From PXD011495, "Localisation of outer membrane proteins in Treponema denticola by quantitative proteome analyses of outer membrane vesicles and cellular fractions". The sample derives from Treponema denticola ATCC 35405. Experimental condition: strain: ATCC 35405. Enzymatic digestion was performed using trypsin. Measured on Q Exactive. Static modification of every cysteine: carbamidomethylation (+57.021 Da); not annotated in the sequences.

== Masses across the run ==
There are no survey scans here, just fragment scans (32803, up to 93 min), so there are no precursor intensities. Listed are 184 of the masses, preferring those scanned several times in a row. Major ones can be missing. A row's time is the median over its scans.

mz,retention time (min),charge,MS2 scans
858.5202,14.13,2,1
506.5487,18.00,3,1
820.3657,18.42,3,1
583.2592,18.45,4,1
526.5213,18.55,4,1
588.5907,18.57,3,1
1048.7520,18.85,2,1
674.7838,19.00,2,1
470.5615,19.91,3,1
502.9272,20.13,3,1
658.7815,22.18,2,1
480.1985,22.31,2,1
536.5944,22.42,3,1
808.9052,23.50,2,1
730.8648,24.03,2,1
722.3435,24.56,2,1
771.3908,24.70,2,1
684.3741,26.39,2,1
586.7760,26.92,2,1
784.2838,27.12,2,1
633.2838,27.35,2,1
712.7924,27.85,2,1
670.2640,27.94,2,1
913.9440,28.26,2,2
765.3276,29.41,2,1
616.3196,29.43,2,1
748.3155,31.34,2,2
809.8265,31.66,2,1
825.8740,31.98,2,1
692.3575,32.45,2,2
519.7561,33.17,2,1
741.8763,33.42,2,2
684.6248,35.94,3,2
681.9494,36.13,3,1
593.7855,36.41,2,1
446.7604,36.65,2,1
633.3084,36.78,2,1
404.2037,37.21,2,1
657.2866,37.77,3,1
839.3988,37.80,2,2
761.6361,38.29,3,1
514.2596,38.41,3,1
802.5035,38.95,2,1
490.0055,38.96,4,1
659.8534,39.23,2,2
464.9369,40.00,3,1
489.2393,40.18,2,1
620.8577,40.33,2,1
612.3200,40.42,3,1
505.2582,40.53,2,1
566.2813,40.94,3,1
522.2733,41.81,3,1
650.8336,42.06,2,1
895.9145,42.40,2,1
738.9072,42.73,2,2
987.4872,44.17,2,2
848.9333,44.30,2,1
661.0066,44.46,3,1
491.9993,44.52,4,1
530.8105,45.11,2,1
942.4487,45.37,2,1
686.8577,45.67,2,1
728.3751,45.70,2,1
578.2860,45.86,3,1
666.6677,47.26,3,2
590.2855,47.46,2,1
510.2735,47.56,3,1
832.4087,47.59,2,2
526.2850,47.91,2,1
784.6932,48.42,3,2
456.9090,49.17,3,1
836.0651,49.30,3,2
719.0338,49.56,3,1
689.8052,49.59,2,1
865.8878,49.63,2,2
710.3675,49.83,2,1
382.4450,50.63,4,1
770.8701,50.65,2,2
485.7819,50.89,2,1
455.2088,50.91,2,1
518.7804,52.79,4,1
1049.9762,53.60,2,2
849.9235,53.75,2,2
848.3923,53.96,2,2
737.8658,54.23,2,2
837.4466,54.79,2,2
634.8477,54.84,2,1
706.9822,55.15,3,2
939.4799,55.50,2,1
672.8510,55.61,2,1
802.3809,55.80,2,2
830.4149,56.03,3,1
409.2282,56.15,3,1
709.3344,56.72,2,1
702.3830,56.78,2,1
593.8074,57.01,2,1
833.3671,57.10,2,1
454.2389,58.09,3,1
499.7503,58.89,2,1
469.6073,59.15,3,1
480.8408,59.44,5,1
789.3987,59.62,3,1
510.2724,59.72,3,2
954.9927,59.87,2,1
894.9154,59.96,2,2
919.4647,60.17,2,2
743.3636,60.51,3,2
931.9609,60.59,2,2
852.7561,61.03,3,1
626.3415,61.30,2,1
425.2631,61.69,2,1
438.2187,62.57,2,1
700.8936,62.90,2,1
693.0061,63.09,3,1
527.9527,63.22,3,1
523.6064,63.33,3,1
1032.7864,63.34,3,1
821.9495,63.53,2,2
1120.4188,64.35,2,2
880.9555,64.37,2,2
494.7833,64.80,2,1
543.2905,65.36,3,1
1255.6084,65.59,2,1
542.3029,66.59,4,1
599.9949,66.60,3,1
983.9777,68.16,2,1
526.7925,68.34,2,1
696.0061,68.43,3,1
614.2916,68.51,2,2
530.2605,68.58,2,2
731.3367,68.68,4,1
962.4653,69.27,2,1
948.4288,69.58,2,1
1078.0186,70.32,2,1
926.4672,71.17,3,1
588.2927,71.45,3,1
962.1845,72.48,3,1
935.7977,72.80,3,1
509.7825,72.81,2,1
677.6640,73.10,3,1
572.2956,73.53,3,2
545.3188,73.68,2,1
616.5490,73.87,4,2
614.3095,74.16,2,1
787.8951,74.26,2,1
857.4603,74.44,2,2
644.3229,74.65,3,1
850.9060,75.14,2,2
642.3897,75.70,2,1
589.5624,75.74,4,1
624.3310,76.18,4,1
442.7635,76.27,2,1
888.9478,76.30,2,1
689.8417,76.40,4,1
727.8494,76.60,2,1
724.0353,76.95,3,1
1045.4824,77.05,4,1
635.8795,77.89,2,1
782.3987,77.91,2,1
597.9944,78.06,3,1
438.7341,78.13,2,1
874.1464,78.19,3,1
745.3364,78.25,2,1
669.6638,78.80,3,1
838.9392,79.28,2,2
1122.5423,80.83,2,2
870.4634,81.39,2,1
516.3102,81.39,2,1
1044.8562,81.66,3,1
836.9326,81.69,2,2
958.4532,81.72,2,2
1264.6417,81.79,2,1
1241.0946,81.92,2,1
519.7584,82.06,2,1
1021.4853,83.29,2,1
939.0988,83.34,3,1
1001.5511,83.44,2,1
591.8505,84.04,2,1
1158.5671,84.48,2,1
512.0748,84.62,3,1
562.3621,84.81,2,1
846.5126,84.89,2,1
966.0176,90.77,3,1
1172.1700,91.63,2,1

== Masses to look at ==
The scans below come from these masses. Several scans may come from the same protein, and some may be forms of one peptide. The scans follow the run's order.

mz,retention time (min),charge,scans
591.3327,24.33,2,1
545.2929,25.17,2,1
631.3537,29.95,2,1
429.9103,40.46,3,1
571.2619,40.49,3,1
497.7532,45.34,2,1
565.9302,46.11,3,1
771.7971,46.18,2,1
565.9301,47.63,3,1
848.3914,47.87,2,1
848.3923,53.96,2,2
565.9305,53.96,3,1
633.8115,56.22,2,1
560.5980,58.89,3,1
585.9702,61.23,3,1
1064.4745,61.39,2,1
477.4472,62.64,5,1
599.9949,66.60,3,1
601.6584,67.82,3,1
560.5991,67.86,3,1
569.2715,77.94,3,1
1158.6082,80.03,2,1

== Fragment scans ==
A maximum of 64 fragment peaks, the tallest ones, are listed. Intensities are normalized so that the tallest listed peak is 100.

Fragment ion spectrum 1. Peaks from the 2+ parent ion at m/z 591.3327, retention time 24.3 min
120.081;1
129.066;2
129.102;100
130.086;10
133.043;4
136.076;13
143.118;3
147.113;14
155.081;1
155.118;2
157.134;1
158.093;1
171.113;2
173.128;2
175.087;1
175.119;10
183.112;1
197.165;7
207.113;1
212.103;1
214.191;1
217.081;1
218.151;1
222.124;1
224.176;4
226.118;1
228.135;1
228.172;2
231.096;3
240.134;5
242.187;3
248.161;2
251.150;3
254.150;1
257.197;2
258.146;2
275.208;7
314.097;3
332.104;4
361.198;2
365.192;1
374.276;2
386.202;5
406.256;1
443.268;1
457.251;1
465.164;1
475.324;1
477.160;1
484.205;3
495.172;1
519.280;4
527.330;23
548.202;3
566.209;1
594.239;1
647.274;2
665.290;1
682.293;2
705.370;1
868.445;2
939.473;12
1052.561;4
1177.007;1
Call: KIAYDDTVKK as its M+1 isotope, 99%
Labelled peaks: y1-H2O (129.102); y1-NH3 (130.086); Imm-Y (136.076); y1 (147.113); a2 (214.191); b2-H2O (224.176); b2 (242.187); y2-H2O (257.197); y2 (275.208); y3 (374.276); internal AYDD (465.164); y4 (475.324); internal YDDT (495.172); y7 (868.445); y8 (939.473); y9 (1052.561)

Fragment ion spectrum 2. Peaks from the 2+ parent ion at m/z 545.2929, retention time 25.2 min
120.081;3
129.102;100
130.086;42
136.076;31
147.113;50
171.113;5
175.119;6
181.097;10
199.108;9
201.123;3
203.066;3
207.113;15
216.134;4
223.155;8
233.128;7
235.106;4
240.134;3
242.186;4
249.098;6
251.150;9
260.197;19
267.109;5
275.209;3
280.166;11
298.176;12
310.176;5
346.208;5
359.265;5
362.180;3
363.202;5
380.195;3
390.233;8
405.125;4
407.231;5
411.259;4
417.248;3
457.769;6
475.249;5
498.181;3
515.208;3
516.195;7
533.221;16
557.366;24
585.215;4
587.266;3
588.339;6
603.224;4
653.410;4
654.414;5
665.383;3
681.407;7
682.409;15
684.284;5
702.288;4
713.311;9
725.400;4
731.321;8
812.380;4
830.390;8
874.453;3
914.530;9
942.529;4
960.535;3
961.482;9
Call: KSDSDPTVLK, 99%
Labelled peaks: y1-H2O (129.102); y1-NH3 (130.086); y1 (147.113); b2-NH3 (199.108); b2 (216.134); y2-H2O (242.186); y2 (260.197); internal PTV-H2O (280.166); internal PTV (298.176); y3 (359.265); internal SDSD (405.125); internal PTVL (411.259); b5-H2O (515.208); b5-NH3 (516.195); b5 (533.221); y5 (557.366); b7-H2O (713.311); b7 (731.321); b8-H2O (812.380); b8 (830.390); y8 (874.453); y9 (961.482)
Likely interfering peptide: AYEHLEAGAK, 2+, precursor 544.77. Ions: b2 (235.106); y4 (346.208); y5 (475.249); y6 (588.339); y7 (725.400)

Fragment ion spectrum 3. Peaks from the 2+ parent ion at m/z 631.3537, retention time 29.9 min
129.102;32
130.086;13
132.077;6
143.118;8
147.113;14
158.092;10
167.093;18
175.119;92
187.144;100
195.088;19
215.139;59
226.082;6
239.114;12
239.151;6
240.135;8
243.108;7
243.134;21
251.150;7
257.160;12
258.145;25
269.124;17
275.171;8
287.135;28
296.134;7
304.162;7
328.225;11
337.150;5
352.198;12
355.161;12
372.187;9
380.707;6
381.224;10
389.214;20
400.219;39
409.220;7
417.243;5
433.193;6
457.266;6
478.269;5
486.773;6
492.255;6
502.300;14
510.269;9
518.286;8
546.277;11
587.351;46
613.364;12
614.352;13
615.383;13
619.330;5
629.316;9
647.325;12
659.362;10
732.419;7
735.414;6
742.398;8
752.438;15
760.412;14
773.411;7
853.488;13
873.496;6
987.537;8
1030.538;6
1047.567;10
Call: TLGHTHLLNQK, 99%
Labelled peaks: y1-H2O (129.102); y1-NH3 (130.086); y1 (147.113); internal GH-CO (167.093); a2 (187.144); internal GH (195.088); b2 (215.139); internal HT (239.114); internal NQ (243.108); internal HL (251.150); y2-H2O (257.160); y2-NH3 (258.145); y2 (275.171); internal GHT (296.134); internal THL (352.198); y3-NH3 (372.187); b7 2+ (380.707); a4 (381.224); y3 (389.214); b4 (409.220); internal GHTH (433.193); y8-H2O 2+ (486.773); b5-H2O (492.255); y4 (502.300); b5 (510.269); y5 (615.383); a6 (619.330); b6-H2O (629.316); b6 (647.325); a7 (732.419); y6-NH3 (735.414); b7-H2O (742.398); y6 (752.438); b7 (760.412); y7 (853.488); b8 (873.496); b9 (987.537); y9-NH3 (1030.538); y9 (1047.567)

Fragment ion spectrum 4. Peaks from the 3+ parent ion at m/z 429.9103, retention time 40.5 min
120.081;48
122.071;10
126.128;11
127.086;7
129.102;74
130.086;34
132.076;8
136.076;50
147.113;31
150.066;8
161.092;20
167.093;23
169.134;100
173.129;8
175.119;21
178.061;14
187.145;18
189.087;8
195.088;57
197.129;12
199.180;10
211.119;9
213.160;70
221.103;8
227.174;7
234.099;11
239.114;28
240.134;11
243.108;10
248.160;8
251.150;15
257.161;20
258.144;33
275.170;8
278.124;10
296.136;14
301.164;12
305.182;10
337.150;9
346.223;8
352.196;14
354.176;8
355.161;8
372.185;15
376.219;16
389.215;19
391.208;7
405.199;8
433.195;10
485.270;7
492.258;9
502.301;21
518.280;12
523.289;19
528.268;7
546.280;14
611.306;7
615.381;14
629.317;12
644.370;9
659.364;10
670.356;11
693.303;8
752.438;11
Compared with scan 3, this peptide measures about 26.02 Da heavier. The peaks in common include scan 3's y1, y2, y3, y4, y5 and y6.
Call: [Delta:H(2)C(2)]-TLGHTHLLNQK, 60%
Labelled peaks: y1-H2O (129.102); y1-NH3 (130.086); y1 (147.113); a2 (213.160); y2-H2O (257.161); y2-NH3 (258.144); y2 (275.170); internal GHT-H2O (278.124); internal GHT (296.136); internal THL (352.196); y3-NH3 (372.185); y3 (389.215); internal GHTH (433.195); y4-NH3 (485.270); y4 (502.301); b5-H2O (518.280); y5 (615.381); y6 (752.438)

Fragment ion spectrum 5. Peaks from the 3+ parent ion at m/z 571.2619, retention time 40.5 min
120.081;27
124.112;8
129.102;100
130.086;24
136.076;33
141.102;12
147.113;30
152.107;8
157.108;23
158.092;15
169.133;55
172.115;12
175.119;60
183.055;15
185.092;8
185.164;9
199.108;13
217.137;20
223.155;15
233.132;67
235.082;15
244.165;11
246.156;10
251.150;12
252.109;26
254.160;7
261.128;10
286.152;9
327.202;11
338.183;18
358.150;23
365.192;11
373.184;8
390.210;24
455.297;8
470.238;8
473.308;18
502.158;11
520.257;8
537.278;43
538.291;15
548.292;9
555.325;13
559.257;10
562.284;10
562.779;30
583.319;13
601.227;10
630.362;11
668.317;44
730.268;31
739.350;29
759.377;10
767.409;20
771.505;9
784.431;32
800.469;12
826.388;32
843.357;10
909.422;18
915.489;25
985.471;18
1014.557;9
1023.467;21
Call: M[Oxidation]IINHNM[Oxidation]SAMFSQR, 99%
Labelled peaks: Imm-F (120.081); y1-H2O (157.108); y1-NH3 (158.092); y1 (175.119); a2 (233.132); b2 (261.128); y2-NH3 (286.152); internal INH (365.192); y3-NH3 (373.184); y3 (390.210); y4-NH3 (520.257); y4 (537.278); y5 (668.317); b6 (739.350); y7 (826.388); y8-CH4SO (909.422); y9-CH4SO (1023.467)

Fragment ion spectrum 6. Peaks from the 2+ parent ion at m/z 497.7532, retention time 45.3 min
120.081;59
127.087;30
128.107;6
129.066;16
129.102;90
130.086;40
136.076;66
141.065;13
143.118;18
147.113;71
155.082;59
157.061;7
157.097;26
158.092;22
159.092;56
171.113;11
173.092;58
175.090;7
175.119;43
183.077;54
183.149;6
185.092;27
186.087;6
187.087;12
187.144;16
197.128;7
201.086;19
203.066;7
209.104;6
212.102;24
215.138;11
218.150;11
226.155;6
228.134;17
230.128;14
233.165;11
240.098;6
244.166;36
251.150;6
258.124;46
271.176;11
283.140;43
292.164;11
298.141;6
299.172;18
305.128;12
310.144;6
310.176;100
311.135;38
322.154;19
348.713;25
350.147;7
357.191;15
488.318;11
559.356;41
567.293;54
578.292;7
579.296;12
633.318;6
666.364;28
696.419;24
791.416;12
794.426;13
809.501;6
Call: EAGAVAWYK, 98%
Labelled peaks: y1-H2O (129.102); y1-NH3 (130.086); Imm-Y (136.076); y1 (147.113); Imm-W (159.092); a2 (173.092); b2-H2O (183.077); b2 (201.086); internal GAV (228.134); b3-H2O (240.098); y2-H2O (292.164); internal AGAV (299.172); y2 (310.176); b4-H2O (311.135); internal VAW (357.191); y4 (567.293); y5 (666.364); y7 (794.426)

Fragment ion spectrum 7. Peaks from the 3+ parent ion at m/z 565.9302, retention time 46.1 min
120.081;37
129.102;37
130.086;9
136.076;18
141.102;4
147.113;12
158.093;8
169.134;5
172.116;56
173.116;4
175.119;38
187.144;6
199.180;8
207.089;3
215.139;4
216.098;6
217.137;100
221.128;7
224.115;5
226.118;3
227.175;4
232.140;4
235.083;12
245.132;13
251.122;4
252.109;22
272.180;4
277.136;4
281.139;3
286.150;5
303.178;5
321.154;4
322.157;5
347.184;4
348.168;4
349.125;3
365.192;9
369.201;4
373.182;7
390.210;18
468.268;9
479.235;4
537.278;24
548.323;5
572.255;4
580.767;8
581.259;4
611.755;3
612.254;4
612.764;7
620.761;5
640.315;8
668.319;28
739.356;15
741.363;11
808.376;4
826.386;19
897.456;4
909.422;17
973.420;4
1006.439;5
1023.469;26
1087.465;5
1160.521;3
Relative to scan 5, this peptide measures about 16.00 Da lighter. The peaks in common include that scan's y1, y3, y4, y5 and y7. Moved by the same mass: that scan's b2 to 245.132.
Call: MIINHNM[Oxidation]SAMFSQR, 99%
Labelled peaks: Imm-F (120.081); y1-NH3 (158.093); y1 (175.119); internal II-CO (199.180); internal SQ (216.098); a2 (217.137); internal NH-CO (224.115); internal II (227.175); b2 (245.132); internal NH (252.109); y2-NH3 (286.150); y2 (303.178); internal INH (365.192); y3-NH3 (373.182); y3 (390.210); internal INHN (479.235); y4 (537.278); y10-CH4SO 2+ (580.767); y10 2+ (612.764); y5 (668.319); y6 (739.356); y7-H2O (808.376); y7 (826.386); y8-CH4SO (909.422); y8 (973.420); y9-CH4SO (1023.469); y9 (1087.465); y10-CH4SO (1160.521)

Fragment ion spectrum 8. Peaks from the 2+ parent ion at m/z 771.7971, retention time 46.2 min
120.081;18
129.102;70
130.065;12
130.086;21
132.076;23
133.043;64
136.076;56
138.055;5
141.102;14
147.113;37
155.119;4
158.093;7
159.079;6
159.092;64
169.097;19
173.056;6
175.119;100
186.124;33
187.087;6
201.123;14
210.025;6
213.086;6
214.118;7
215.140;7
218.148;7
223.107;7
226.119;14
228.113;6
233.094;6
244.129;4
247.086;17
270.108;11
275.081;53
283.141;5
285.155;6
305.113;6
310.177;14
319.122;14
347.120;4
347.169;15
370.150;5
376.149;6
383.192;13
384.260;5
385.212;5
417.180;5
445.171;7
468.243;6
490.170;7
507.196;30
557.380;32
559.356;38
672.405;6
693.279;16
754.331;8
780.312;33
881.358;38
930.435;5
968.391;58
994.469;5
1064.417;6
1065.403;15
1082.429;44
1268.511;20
Call: GGCWNSTSWCGDR, 99%
Labelled peaks: Imm-C(cam) (133.043); y1-NH3 (158.093); Imm-W (159.092); internal GD (173.056); y1 (175.119); a3 (247.086); b3 (275.081); internal CW-CO (319.122); internal CW (347.120); y3 (347.169); y4-NH3 (490.170); y4 (507.196); y5 (693.279); y6 (780.312); y7 (881.358); y8 (968.391); y9-H2O (1064.417); y9-NH3 (1065.403); y9 (1082.429); y10 (1268.511)

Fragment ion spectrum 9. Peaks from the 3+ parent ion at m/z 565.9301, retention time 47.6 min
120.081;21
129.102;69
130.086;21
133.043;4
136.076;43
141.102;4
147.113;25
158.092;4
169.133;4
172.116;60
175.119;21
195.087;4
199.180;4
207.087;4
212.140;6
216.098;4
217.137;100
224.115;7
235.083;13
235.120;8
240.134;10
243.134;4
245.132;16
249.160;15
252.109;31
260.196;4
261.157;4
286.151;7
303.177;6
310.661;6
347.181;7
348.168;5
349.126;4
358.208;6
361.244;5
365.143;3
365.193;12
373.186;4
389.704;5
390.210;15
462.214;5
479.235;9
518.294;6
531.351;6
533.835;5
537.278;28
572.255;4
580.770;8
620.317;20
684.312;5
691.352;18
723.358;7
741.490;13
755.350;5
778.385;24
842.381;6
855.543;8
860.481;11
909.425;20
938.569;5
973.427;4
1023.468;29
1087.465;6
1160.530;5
The same precursor as scan 7, but 2 min later. A modification may sit on another residue here, which would move the fragments between the two sites. Recurring here: scan 7's b2, y1, y2, y3, y4, y8 and y9.
Call: MIINHNMSAM[Oxidation]FSQR, 99%
Labelled peaks: Imm-F (120.081); y1-NH3 (158.092); y1 (175.119); a2 (217.137); b2 (245.132); y2-NH3 (286.151); y2 (303.177); internal INH (365.193); y3-NH3 (373.186); y3 (390.210); b8-H2O 2+ (462.214); internal INHN (479.235); y4 (537.278); y5-CH4SO (620.317); y5 (684.312); y6-CH4SO (691.352); b6 (723.358); y6 (755.350); y7-CH4SO (778.385); y7 (842.381); y8-CH4SO (909.425); y8 (973.427); y9-CH4SO (1023.468); y9 (1087.465); y10-CH4SO (1160.530)

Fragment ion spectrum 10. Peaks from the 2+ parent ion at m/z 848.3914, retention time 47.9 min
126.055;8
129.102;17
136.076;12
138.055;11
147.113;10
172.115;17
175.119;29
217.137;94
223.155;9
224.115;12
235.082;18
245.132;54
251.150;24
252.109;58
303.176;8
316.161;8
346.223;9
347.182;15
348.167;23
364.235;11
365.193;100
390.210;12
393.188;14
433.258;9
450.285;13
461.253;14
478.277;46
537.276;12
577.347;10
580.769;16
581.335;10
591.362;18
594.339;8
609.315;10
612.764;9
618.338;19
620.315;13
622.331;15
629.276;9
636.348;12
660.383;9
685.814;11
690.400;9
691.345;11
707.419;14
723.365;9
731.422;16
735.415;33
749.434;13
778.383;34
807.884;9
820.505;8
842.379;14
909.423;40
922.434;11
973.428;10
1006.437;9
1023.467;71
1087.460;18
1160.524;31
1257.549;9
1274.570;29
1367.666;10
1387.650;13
Same neutral mass as scan 9, at another charge and at about the same time. Shared peaks include that scan's b6, y1, y2, y3, y4, y7, y8 and y9.
Call: MIINHNMSAM[Oxidation]FSQR, 95%
Labelled peaks: y1 (175.119); a2 (217.137); b2 (245.132); y2 (303.176); internal INH (365.193); y3 (390.210); internal IINH (478.277); y4 (537.276); y10-CH4SO 2+ (580.769); b5 (609.315); y10 2+ (612.764); y5-CH4SO (620.315); y6-CH4SO (691.345); b6 (723.365); y7-CH4SO (778.383); y7 (842.379); y8-CH4SO (909.423); y8 (973.428); y9-CH4SO (1023.467); y9 (1087.460); y10-CH4SO (1160.524); y11-CH4SO (1274.570); y12-CH4SO (1387.650)

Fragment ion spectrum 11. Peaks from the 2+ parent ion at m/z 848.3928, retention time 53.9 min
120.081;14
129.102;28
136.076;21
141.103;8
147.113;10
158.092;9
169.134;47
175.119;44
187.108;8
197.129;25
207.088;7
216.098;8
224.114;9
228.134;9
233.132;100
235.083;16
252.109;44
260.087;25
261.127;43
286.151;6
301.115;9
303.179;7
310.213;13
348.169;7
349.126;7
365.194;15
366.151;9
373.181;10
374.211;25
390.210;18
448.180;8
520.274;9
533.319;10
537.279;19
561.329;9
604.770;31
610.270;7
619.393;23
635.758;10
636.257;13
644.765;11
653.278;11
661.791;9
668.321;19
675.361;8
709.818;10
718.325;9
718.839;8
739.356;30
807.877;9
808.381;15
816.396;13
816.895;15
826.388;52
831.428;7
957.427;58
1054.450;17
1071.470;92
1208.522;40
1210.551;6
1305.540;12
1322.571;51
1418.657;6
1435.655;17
Same neutral mass as scan 7, in a different charge state, but 8 min later. A modification may sit on another residue here, which would move the fragments between the two sites. Recurring here: scan 7's y1, y2, y3, y4, y5 and y7.
Call: M[Oxidation]IINHNMSAMFSQR, 99%
Labelled peaks: Imm-F (120.081); y1-NH3 (158.092); y1 (175.119); b2-CH4SO (197.129); internal SQ (216.098); internal NH-CO (224.114); internal IN (228.134); a2 (233.132); internal NH (252.109); b2 (261.127); y2-NH3 (286.151); y2 (303.179); b3-CH4SO (310.213); internal INH (365.194); internal NHN (366.151); y3-NH3 (373.181); b3 (374.211); y3 (390.210); y4 (537.279); y10 2+ (604.770); y11-NH3 2+ (653.278); y11 2+ (661.791); y5 (668.321); b6-CH4SO (675.361); y12-NH3 2+ (709.818); y12 2+ (718.325); b6 (739.356); y7-H2O (808.381); prec-CH4SO 2+ (816.396); prec-CH4SO 2+ iso1 (816.895); y7 (826.388); b8 (957.427); y9-NH3 (1054.450); y9 (1071.470); y10 (1208.522); y11-NH3 (1305.540); y11 (1322.571); y12 (1435.655)

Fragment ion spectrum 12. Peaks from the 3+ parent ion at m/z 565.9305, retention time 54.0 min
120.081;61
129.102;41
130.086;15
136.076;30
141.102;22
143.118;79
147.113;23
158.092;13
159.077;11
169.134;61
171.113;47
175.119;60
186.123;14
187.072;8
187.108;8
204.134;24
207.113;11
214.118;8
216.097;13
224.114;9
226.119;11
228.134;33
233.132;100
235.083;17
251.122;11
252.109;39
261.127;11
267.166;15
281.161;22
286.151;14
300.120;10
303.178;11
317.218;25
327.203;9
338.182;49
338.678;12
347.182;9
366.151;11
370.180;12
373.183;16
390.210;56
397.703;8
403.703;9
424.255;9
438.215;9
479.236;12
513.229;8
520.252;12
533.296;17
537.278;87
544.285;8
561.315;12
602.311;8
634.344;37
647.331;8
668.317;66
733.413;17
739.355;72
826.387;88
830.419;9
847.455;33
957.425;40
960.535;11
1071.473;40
Same precursor as scan 7, but 8 min later. A modification may sit on another residue here, which would move the fragments between the two sites. Shared peaks include scan 7's y1, y2, y3, y4, y5 and y7.
Call: M[Oxidation]IINHNMSAMFSQR, 99%
Labelled peaks: Imm-F (120.081); y1-NH3 (158.092); internal SA (159.077); y1 (175.119); internal SQ (216.097); internal NH-CO (224.114); internal IN (228.134); a2 (233.132); internal NH (252.109); b2 (261.127); y2-NH3 (286.151); y2 (303.178); internal NHN (366.151); b6 2+ (370.180); y3-NH3 (373.183); y3 (390.210); b4-CH4SO (424.255); internal INHN (479.236); y4-NH3 (520.252); y4 (537.278); b5-CH4SO (561.315); y5 (668.317); b6 (739.355); y7 (826.387); b8 (957.425); y9 (1071.473)

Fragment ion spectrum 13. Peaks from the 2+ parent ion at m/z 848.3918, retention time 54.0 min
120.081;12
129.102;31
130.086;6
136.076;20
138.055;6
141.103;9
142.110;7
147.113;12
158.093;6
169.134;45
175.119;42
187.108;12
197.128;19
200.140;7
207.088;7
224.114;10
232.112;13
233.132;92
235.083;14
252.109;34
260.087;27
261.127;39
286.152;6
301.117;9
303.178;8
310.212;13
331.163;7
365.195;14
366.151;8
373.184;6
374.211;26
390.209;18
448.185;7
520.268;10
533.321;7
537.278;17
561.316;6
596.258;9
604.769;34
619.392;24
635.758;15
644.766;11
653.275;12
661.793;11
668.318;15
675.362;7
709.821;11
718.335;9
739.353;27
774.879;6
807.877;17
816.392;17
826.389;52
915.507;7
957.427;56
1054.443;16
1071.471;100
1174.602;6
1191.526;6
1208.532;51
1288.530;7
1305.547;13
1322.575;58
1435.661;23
The same neutral mass as scan 7, in a different charge state, but 8 min later. A modification may sit on another residue here, which would move the fragments between the two sites. The peaks in common include scan 7's y1, y2, y3, y4, y5 and y7.
Call: M[Oxidation]IINHNMSAMFSQR, 99%
Labelled peaks: Imm-F (120.081); y1-NH3 (158.093); y1 (175.119); b2-CH4SO (197.128); internal NH-CO (224.114); a2 (233.132); internal NH (252.109); b2 (261.127); y2-NH3 (286.152); y2 (303.178); b3-CH4SO (310.212); internal INH (365.195); internal NHN (366.151); y3-NH3 (373.184); b3 (374.211); y3 (390.209); y4 (537.278); b5-CH4SO (561.316); y10-NH3 2+ (596.258); y10 2+ (604.769); y11-NH3 2+ (653.275); y11 2+ (661.793); y5 (668.318); b6-CH4SO (675.362); y12-NH3 2+ (709.821); y12 2+ (718.335); b6 (739.353); y13 2+ (774.879); prec-CH4SO 2+ (816.392); y7 (826.389); b8 (957.427); y9-NH3 (1054.443); y9 (1071.471); y10 (1208.532); y11-NH3 (1305.547); y11 (1322.575); y12 (1435.661)

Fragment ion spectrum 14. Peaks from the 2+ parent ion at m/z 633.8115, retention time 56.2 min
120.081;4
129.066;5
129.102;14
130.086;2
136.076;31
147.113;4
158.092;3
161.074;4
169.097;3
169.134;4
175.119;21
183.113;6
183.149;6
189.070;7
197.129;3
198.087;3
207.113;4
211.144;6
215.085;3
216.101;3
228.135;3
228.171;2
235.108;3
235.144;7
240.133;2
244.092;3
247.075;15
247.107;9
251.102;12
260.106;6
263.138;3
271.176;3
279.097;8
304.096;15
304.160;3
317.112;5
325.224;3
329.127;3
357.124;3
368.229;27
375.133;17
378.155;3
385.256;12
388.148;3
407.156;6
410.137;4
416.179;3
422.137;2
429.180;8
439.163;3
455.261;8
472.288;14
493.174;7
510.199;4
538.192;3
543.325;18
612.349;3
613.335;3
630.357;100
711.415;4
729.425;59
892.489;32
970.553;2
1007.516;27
Call: AGMDYVSASPLR, 99%
Labelled peaks: b2 (129.066); Imm-Y (136.076); y1-NH3 (158.092); internal GM-CO (161.074); y1 (175.119); internal PL-CO (183.149); internal GM (189.070); internal PL (211.144); internal YV-CO (235.144); internal MD (247.075); internal DY-CO (251.102); b3 (260.106); internal YV (263.138); y2-NH3 (271.176); internal DY (279.097); internal GMD (304.096); b4-H2O (357.124); y3-NH3 (368.229); b4 (375.133); y3 (385.256); internal MDY (410.137); y4-NH3 (455.261); y4 (472.288); a5 (510.199); b5 (538.192); y5 (543.325); y6-H2O (612.349); y6-NH3 (613.335); y6 (630.357); y7-H2O (711.415); y7 (729.425); y8 (892.489); y9 (1007.516)

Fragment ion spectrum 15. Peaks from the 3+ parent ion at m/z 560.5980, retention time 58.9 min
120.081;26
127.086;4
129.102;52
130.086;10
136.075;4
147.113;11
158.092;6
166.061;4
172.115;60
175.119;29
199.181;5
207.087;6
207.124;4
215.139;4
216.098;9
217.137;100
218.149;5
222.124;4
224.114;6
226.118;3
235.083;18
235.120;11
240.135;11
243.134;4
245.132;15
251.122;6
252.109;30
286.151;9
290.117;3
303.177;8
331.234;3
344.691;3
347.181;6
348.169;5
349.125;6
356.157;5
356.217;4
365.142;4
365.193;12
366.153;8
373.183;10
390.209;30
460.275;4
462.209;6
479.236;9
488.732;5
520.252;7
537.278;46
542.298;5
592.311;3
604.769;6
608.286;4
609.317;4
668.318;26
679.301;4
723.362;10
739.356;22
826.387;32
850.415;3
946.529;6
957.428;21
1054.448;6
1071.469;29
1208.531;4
Relative to scan 10, this peptide measures about 16.00 Da lighter. The peaks in common include scan 10's b2, b5, b6, y1, y2, y3 and y4. Moved by the same mass, divided by the ion's charge: that scan's y7 to 826.387, y8 to 957.428, y9 to 1071.469, y10 2+ to 604.769.
Call: MIINHNMSAMFSQR, 99%
Labelled peaks: Imm-F (120.081); y1-NH3 (158.092); y1 (175.119); internal SQ (216.098); a2 (217.137); internal NH-CO (224.114); b2 (245.132); internal NH (252.109); y2-NH3 (286.151); internal MSA (290.117); y2 (303.177); internal INH (365.193); internal NHN (366.153); y3-NH3 (373.183); y3 (390.209); internal INHN (479.236); y4-NH3 (520.252); y4 (537.278); y10 2+ (604.769); b5 (609.317); y5 (668.318); b6 (723.362); y6 (739.356); y7 (826.387); y8 (957.428); y9-NH3 (1054.448); y9 (1071.469); y10 (1208.531)

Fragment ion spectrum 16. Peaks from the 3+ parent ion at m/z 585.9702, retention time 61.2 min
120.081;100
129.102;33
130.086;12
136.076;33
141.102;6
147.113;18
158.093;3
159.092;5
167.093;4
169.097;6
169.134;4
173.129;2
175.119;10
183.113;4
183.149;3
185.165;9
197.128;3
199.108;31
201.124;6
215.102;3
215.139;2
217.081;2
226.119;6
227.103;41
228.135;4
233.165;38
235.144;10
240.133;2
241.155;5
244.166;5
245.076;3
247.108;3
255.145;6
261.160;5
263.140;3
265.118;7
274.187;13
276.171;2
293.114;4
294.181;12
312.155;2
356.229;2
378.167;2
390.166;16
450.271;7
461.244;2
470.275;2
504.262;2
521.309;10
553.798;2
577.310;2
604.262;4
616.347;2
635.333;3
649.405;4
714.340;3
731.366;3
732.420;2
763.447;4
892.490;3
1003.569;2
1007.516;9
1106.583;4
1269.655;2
Call: FLPEYVDENKAGVFK, 99%
Labelled peaks: Imm-F (120.081); y1-H2O (129.102); y1-NH3 (130.086); Imm-Y (136.076); y1 (147.113); y3 2+ (197.128); internal PE-CO (199.108); internal VD (215.102); internal DE-CO (217.081); internal PE (227.103); internal AGV (228.135); a2 (233.165); internal YV-CO (235.144); internal DE (245.076); b2 (261.160); internal YV (263.140); internal EY-CO (265.118); y2-H2O (276.171); internal EY (293.114); y2 (294.181); internal KAGV (356.229); internal YVD (378.167); internal PEY (390.166); y4 (450.271); y9 2+ (504.262); y5 (521.309); y10 2+ (553.798); internal PEYVD (604.262); y11 2+ (635.333); y6 (649.405); y7 (763.447); y8 (892.490); y9 (1007.516); y10 (1106.583); y11 (1269.655)

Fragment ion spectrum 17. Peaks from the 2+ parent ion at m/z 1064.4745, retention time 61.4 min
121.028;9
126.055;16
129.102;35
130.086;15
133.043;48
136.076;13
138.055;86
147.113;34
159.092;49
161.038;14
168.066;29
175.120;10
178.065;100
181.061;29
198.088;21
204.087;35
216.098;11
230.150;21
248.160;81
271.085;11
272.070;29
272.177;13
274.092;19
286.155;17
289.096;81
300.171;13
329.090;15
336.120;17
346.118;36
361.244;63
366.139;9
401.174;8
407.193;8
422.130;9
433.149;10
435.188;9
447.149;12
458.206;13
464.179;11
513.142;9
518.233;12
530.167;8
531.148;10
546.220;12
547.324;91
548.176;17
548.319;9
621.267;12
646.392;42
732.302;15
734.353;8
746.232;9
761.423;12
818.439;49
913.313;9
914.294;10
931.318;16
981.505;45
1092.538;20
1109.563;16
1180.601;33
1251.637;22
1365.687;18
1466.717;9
Call: CQGSDNTNAAQYGDVWLTK, 99%
Labelled peaks: y1-H2O (129.102); y1-NH3 (130.086); a1 (133.043); Imm-Y (136.076); y1 (147.113); Imm-W (159.092); internal NT-H2O (198.088); internal NT (216.098); y2-H2O (230.150); y2 (248.160); b2-H2O (271.085); b2-NH3 (272.070); internal WL-CO (272.177); internal VW (286.155); b2 (289.096); internal WL (300.171); b3-NH3 (329.090); internal YGD (336.120); b3 (346.118); y3 (361.244); b4 (433.149); internal YGDV (435.188); internal GDVW (458.206); internal QYGD (464.179); b5-H2O (530.167); b5-NH3 (531.148); y4 (547.324); b5 (548.176); y5 (646.392); y6 (761.423); y7 (818.439); b9-NH3 (931.318); y8 (981.505); y9-NH3 (1092.538); y9 (1109.563); y10 (1180.601); y11 (1251.637); y12 (1365.687); y13 (1466.717)

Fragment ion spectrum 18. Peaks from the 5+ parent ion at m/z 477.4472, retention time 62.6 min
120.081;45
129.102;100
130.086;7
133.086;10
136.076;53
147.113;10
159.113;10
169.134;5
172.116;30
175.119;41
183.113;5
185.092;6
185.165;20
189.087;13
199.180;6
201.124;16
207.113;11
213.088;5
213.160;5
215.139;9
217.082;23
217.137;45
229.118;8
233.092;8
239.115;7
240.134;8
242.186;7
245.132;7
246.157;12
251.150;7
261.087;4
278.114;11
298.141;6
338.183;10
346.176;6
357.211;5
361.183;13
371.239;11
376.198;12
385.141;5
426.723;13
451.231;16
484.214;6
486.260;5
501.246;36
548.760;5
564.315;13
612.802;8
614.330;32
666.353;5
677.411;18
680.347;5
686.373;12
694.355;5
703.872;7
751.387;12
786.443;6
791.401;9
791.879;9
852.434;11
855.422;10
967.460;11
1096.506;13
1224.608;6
Call: MIVSEIKDIEKEDTHIYYR as its M+1 isotope, 99%
Labelled peaks: Imm-Y (136.076); y1 (175.119); a2 (217.137); b2 (245.132); y2 (338.183); internal IKD (357.211); y5 2+ (376.198); y6 2+ (426.723); y3-NH3 (484.214); internal EIKD (486.260); y3 (501.246); y8 2+ (548.760); y9 2+ (612.802); y4 (614.330); y16 3+ (680.347); y5 (751.387); y6 (852.434); y13 2+ (855.422); y7 (967.460); y8 (1096.506); y9 (1224.608)

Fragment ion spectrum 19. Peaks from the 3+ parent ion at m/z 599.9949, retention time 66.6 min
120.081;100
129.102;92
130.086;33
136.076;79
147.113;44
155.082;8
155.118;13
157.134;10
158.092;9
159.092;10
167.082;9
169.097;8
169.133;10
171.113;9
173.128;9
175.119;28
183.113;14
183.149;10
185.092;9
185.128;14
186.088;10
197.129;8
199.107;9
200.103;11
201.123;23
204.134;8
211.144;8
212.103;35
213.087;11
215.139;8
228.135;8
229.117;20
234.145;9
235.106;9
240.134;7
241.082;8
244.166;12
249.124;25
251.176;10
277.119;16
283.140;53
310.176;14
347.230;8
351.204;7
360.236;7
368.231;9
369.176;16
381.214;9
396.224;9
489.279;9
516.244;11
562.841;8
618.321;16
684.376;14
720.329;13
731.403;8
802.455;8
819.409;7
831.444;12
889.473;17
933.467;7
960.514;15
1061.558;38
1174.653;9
Call: LDIPNAITASAIEEGRK, 99%
Labelled peaks: y1-H2O (129.102); y1-NH3 (130.086); y1 (147.113); a2 (201.123); b2 (229.117); internal PNA (283.140); y3 (360.236); internal IPNA (396.224); y4 (489.279); y5 (618.321); y6 (731.403); y8 (889.473); y9 (960.514); y10 (1061.558); y11 (1174.653)

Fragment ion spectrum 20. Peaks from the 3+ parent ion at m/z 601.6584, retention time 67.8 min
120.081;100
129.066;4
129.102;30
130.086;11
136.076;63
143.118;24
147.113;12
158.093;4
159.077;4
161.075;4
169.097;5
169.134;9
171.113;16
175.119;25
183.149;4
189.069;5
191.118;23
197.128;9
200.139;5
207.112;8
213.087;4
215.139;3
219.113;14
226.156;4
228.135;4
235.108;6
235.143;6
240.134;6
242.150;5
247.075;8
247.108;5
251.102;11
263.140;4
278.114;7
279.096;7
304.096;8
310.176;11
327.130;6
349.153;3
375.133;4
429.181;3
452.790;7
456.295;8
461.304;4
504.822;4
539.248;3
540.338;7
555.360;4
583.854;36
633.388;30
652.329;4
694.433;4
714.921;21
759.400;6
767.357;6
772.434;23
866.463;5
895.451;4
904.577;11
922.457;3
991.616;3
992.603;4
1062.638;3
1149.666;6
Relative to scan 14, this peptide measures about 536.34 Da heavier. The peaks in common include scan 14's b2, b4 and y1.
Call: AGMDYVSASPLRVPIAR, 99%
Labelled peaks: b2 (129.066); Imm-Y (136.076); y1-NH3 (158.093); y1 (175.119); internal GMD (304.096); b4 (375.133); y8-NH3 2+ (452.790); y4 (456.295); y8 2+ (461.304); y9 2+ (504.822); y10 2+ (540.338); y5 (555.360); y11 2+ (583.854); y12 2+ (633.388); y6-NH3 (694.433); y13 2+ (714.921); y14 2+ (772.434); y16 2+ (866.463); y8-NH3 (904.577); y10-NH3 (1062.638); y11-NH3 (1149.666)
Likely interfering peptide: FAVAYNLEKDINDYK, 3+, precursor 601.64. Ions: y1 (147.113); b2 (219.113); y2 (310.176); y4 (539.248); y5 (652.329); y6 (767.357); y7 (895.451)

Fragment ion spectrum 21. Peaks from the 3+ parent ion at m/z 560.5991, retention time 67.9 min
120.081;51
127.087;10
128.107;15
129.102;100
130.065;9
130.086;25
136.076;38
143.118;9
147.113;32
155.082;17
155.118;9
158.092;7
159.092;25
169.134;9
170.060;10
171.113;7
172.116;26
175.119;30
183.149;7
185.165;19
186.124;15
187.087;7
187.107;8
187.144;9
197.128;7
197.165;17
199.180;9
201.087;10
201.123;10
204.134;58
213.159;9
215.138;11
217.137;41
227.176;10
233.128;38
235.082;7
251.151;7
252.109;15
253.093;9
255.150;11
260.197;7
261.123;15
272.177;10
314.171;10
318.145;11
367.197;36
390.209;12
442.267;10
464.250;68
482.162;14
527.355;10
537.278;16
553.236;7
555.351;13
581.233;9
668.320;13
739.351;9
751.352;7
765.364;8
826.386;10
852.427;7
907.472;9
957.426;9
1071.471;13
The same precursor as scan 15, but 9 min later. The peaks in common include that scan's y1, y3, y4, y5, y6, y7, y8 and y9.
Call: MIINHNMSAMFSQR, 99%
Labelled peaks: Imm-F (120.081); y1-NH3 (158.092); y1 (175.119); a2 (217.137); y3 (390.209); y4 (537.278); y5 (668.320); y6 (739.351); y7 (826.386); y8 (957.426); y9 (1071.471)
Likely interfering peptide: KIAEIADGLGIHDDNVIPYGK, 4+, precursor 560.30. Ions: y1 (147.113); y2 (204.134); y3 (367.197); b4 (442.267); y4 (464.250); b5 (555.351)

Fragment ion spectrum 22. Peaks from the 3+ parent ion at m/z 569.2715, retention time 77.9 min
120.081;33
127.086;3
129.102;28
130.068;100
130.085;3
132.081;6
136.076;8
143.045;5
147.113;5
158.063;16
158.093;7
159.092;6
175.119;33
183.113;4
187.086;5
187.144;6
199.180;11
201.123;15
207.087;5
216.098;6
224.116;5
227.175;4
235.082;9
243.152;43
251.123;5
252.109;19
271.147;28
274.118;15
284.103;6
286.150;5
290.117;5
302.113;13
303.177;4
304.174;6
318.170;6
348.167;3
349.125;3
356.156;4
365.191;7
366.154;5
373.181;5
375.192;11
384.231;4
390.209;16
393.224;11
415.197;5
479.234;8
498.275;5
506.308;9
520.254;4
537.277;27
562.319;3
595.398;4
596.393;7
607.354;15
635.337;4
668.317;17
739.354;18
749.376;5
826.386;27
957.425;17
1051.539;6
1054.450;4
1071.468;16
Relative to scan 21, the neutral mass is about 26.02 Da heavier. Recurring here: that scan's y1, y3, y4, y5, y6, y7, y8 and y9.
Call: [Delta:H(2)C(2)]-MIINHNMSAMFSQR, 90%
Labelled peaks: Imm-F (120.081); a1 (130.068); b1 (158.063); y1-NH3 (158.093); y1 (175.119); internal II-CO (199.180); internal SQ (216.098); internal NH-CO (224.116); internal II (227.175); a2 (243.152); internal NH (252.109); b2 (271.147); y2-NH3 (286.150); internal MSA (290.117); y2 (303.177); b5 2+ (318.170); internal INH (365.191); internal NHN (366.154); y3-NH3 (373.181); b6 2+ (375.192); b3 (384.231); y3 (390.209); internal INHN (479.234); b4 (498.275); y4-NH3 (520.254); y4 (537.277); b5 (635.337); y5 (668.317); y6 (739.354); b6 (749.376); y7 (826.386); y8 (957.425); y9-NH3 (1054.450); y9 (1071.468)

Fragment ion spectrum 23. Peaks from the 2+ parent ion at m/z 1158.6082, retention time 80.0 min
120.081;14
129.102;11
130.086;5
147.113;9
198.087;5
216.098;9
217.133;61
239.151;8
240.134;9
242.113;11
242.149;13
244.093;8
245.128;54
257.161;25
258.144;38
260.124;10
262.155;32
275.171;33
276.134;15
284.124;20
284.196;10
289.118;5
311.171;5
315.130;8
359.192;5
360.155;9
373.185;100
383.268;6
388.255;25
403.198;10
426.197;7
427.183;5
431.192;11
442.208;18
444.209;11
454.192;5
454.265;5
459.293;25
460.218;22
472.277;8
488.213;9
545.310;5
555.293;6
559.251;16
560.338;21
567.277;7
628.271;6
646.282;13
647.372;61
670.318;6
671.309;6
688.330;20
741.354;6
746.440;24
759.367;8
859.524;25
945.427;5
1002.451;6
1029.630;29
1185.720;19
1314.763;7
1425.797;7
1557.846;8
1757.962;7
Call: ADPFQSLDQEGVGILVSTAIQK, 99%
Labelled peaks: Imm-F (120.081); y1-H2O (129.102); y1-NH3 (130.086); y1 (147.113); internal QS-H2O (198.087); internal QS (216.098); internal PF-CO (217.133); internal STA-H2O (242.113); internal IQ (242.149); internal DQ (244.093); internal PF (245.128); y2-H2O (257.161); y2-NH3 (258.144); internal STA (260.124); y2 (275.171); internal FQ (276.134); b3 (284.124); internal GIL (284.196); internal QEG (315.130); internal VSTA (359.192); internal DPF (360.155); internal PFQ (373.185); internal VGIL (383.268); y3 (388.255); a4 (403.198); b4 (431.192); internal QSLD (444.209); y4 (459.293); internal PFQS (460.218); internal DPFQ (488.213); b5 (559.251); y5 (560.338); b6-H2O (628.271); b6 (646.282); y6 (647.372); internal PFQSLD (688.330); b7-H2O (741.354); y7 (746.440); b7 (759.367); y8 (859.524); b9 (1002.451); y10 (1029.630); y12 (1185.720); y13 (1314.763); y14-NH3 (1425.797); y15 (1557.846); y17 (1757.962)

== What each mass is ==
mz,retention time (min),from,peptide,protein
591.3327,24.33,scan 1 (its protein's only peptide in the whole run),KIAYDDTVKK as its M+1 isotope,"DNA-damage-inducible protein J, putative (Q73QD7) (rests on one peptide)"
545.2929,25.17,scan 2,KSDSDPTVLK,Conserved domain protein (Q73P22)
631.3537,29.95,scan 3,TLGHTHLLNQK,Flagellin (Q73NZ6)
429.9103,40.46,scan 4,[Delta:H(2)C(2)]-TLGHTHLLNQK (uncertain),"Flagellin (Q73NZ6), if the peptide is right"
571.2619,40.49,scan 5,M[Oxidation]IINHNM[Oxidation]SAMFSQR,Flagellin (Q73NZ6)
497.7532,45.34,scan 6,EAGAVAWYK,Conserved domain protein (Q73P22)
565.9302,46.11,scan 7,MIINHNM[Oxidation]SAMFSQR,Flagellin (Q73NZ6)
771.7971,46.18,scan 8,GGCWNSTSWCGDR,Conserved domain protein (Q73P22)
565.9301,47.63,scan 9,MIINHNMSAM[Oxidation]FSQR,Flagellin (Q73NZ6)
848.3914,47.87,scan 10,MIINHNMSAM[Oxidation]FSQR,Flagellin (Q73NZ6)
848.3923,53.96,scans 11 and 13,M[Oxidation]IINHNMSAMFSQR,Flagellin (Q73NZ6)
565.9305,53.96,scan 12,M[Oxidation]IINHNMSAMFSQR,Flagellin (Q73NZ6)
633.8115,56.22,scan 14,AGMDYVSASPLR,ppdK
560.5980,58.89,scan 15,MIINHNMSAMFSQR,Flagellin (Q73NZ6)
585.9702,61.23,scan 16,FLPEYVDENKAGVFK,ppdK
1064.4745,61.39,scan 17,CQGSDNTNAAQYGDVWLTK,Conserved domain protein (Q73P22)
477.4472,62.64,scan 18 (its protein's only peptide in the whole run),MIVSEIKDIEKEDTHIYYR as its M+1 isotope,Uncharacterized protein (Q73MN8) (rests on one peptide)
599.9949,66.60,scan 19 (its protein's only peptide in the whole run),LDIPNAITASAIEEGRK,"DNA-damage-inducible protein J, putative (Q73QD7) (rests on one peptide)"
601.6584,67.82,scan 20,AGMDYVSASPLRVPIAR,ppdK
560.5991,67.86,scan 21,MIINHNMSAMFSQR,Flagellin (Q73NZ6)
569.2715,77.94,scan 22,[Delta:H(2)C(2)]-MIINHNMSAMFSQR,Flagellin (Q73NZ6)
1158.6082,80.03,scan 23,ADPFQSLDQEGVGILVSTAIQK,ppdK

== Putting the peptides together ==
- Scans 1 and 19: 2 peptides of DNA-damage-inducible protein J, putative (TDE_0506, Q73QD7). These scans cover residues 52-77 of its 90 residues.
- Scans 2, 6, 8 and 17: 4 peptides of Conserved domain protein (TDE_0977, Q73P22). These scans cover residues 196-205, 239-257, 274-282 and 341-353 of its 381 residues.
- Scans 3, 5, 7, 9, 10, 11, 12, 13, 15, 21 and 22: 2 peptides of Flagellin (TDE_1004, Q73NZ6). These scans cover residues 1-25 of its 286 residues. Scan 4 may belong here too.
- Scans 14, 16, 20 and 23: 4 peptides of Pyruvate, phosphate dikinase (ppdK, Q73MK7). These scans cover residues 804-840 and 869-885 of its 933 residues.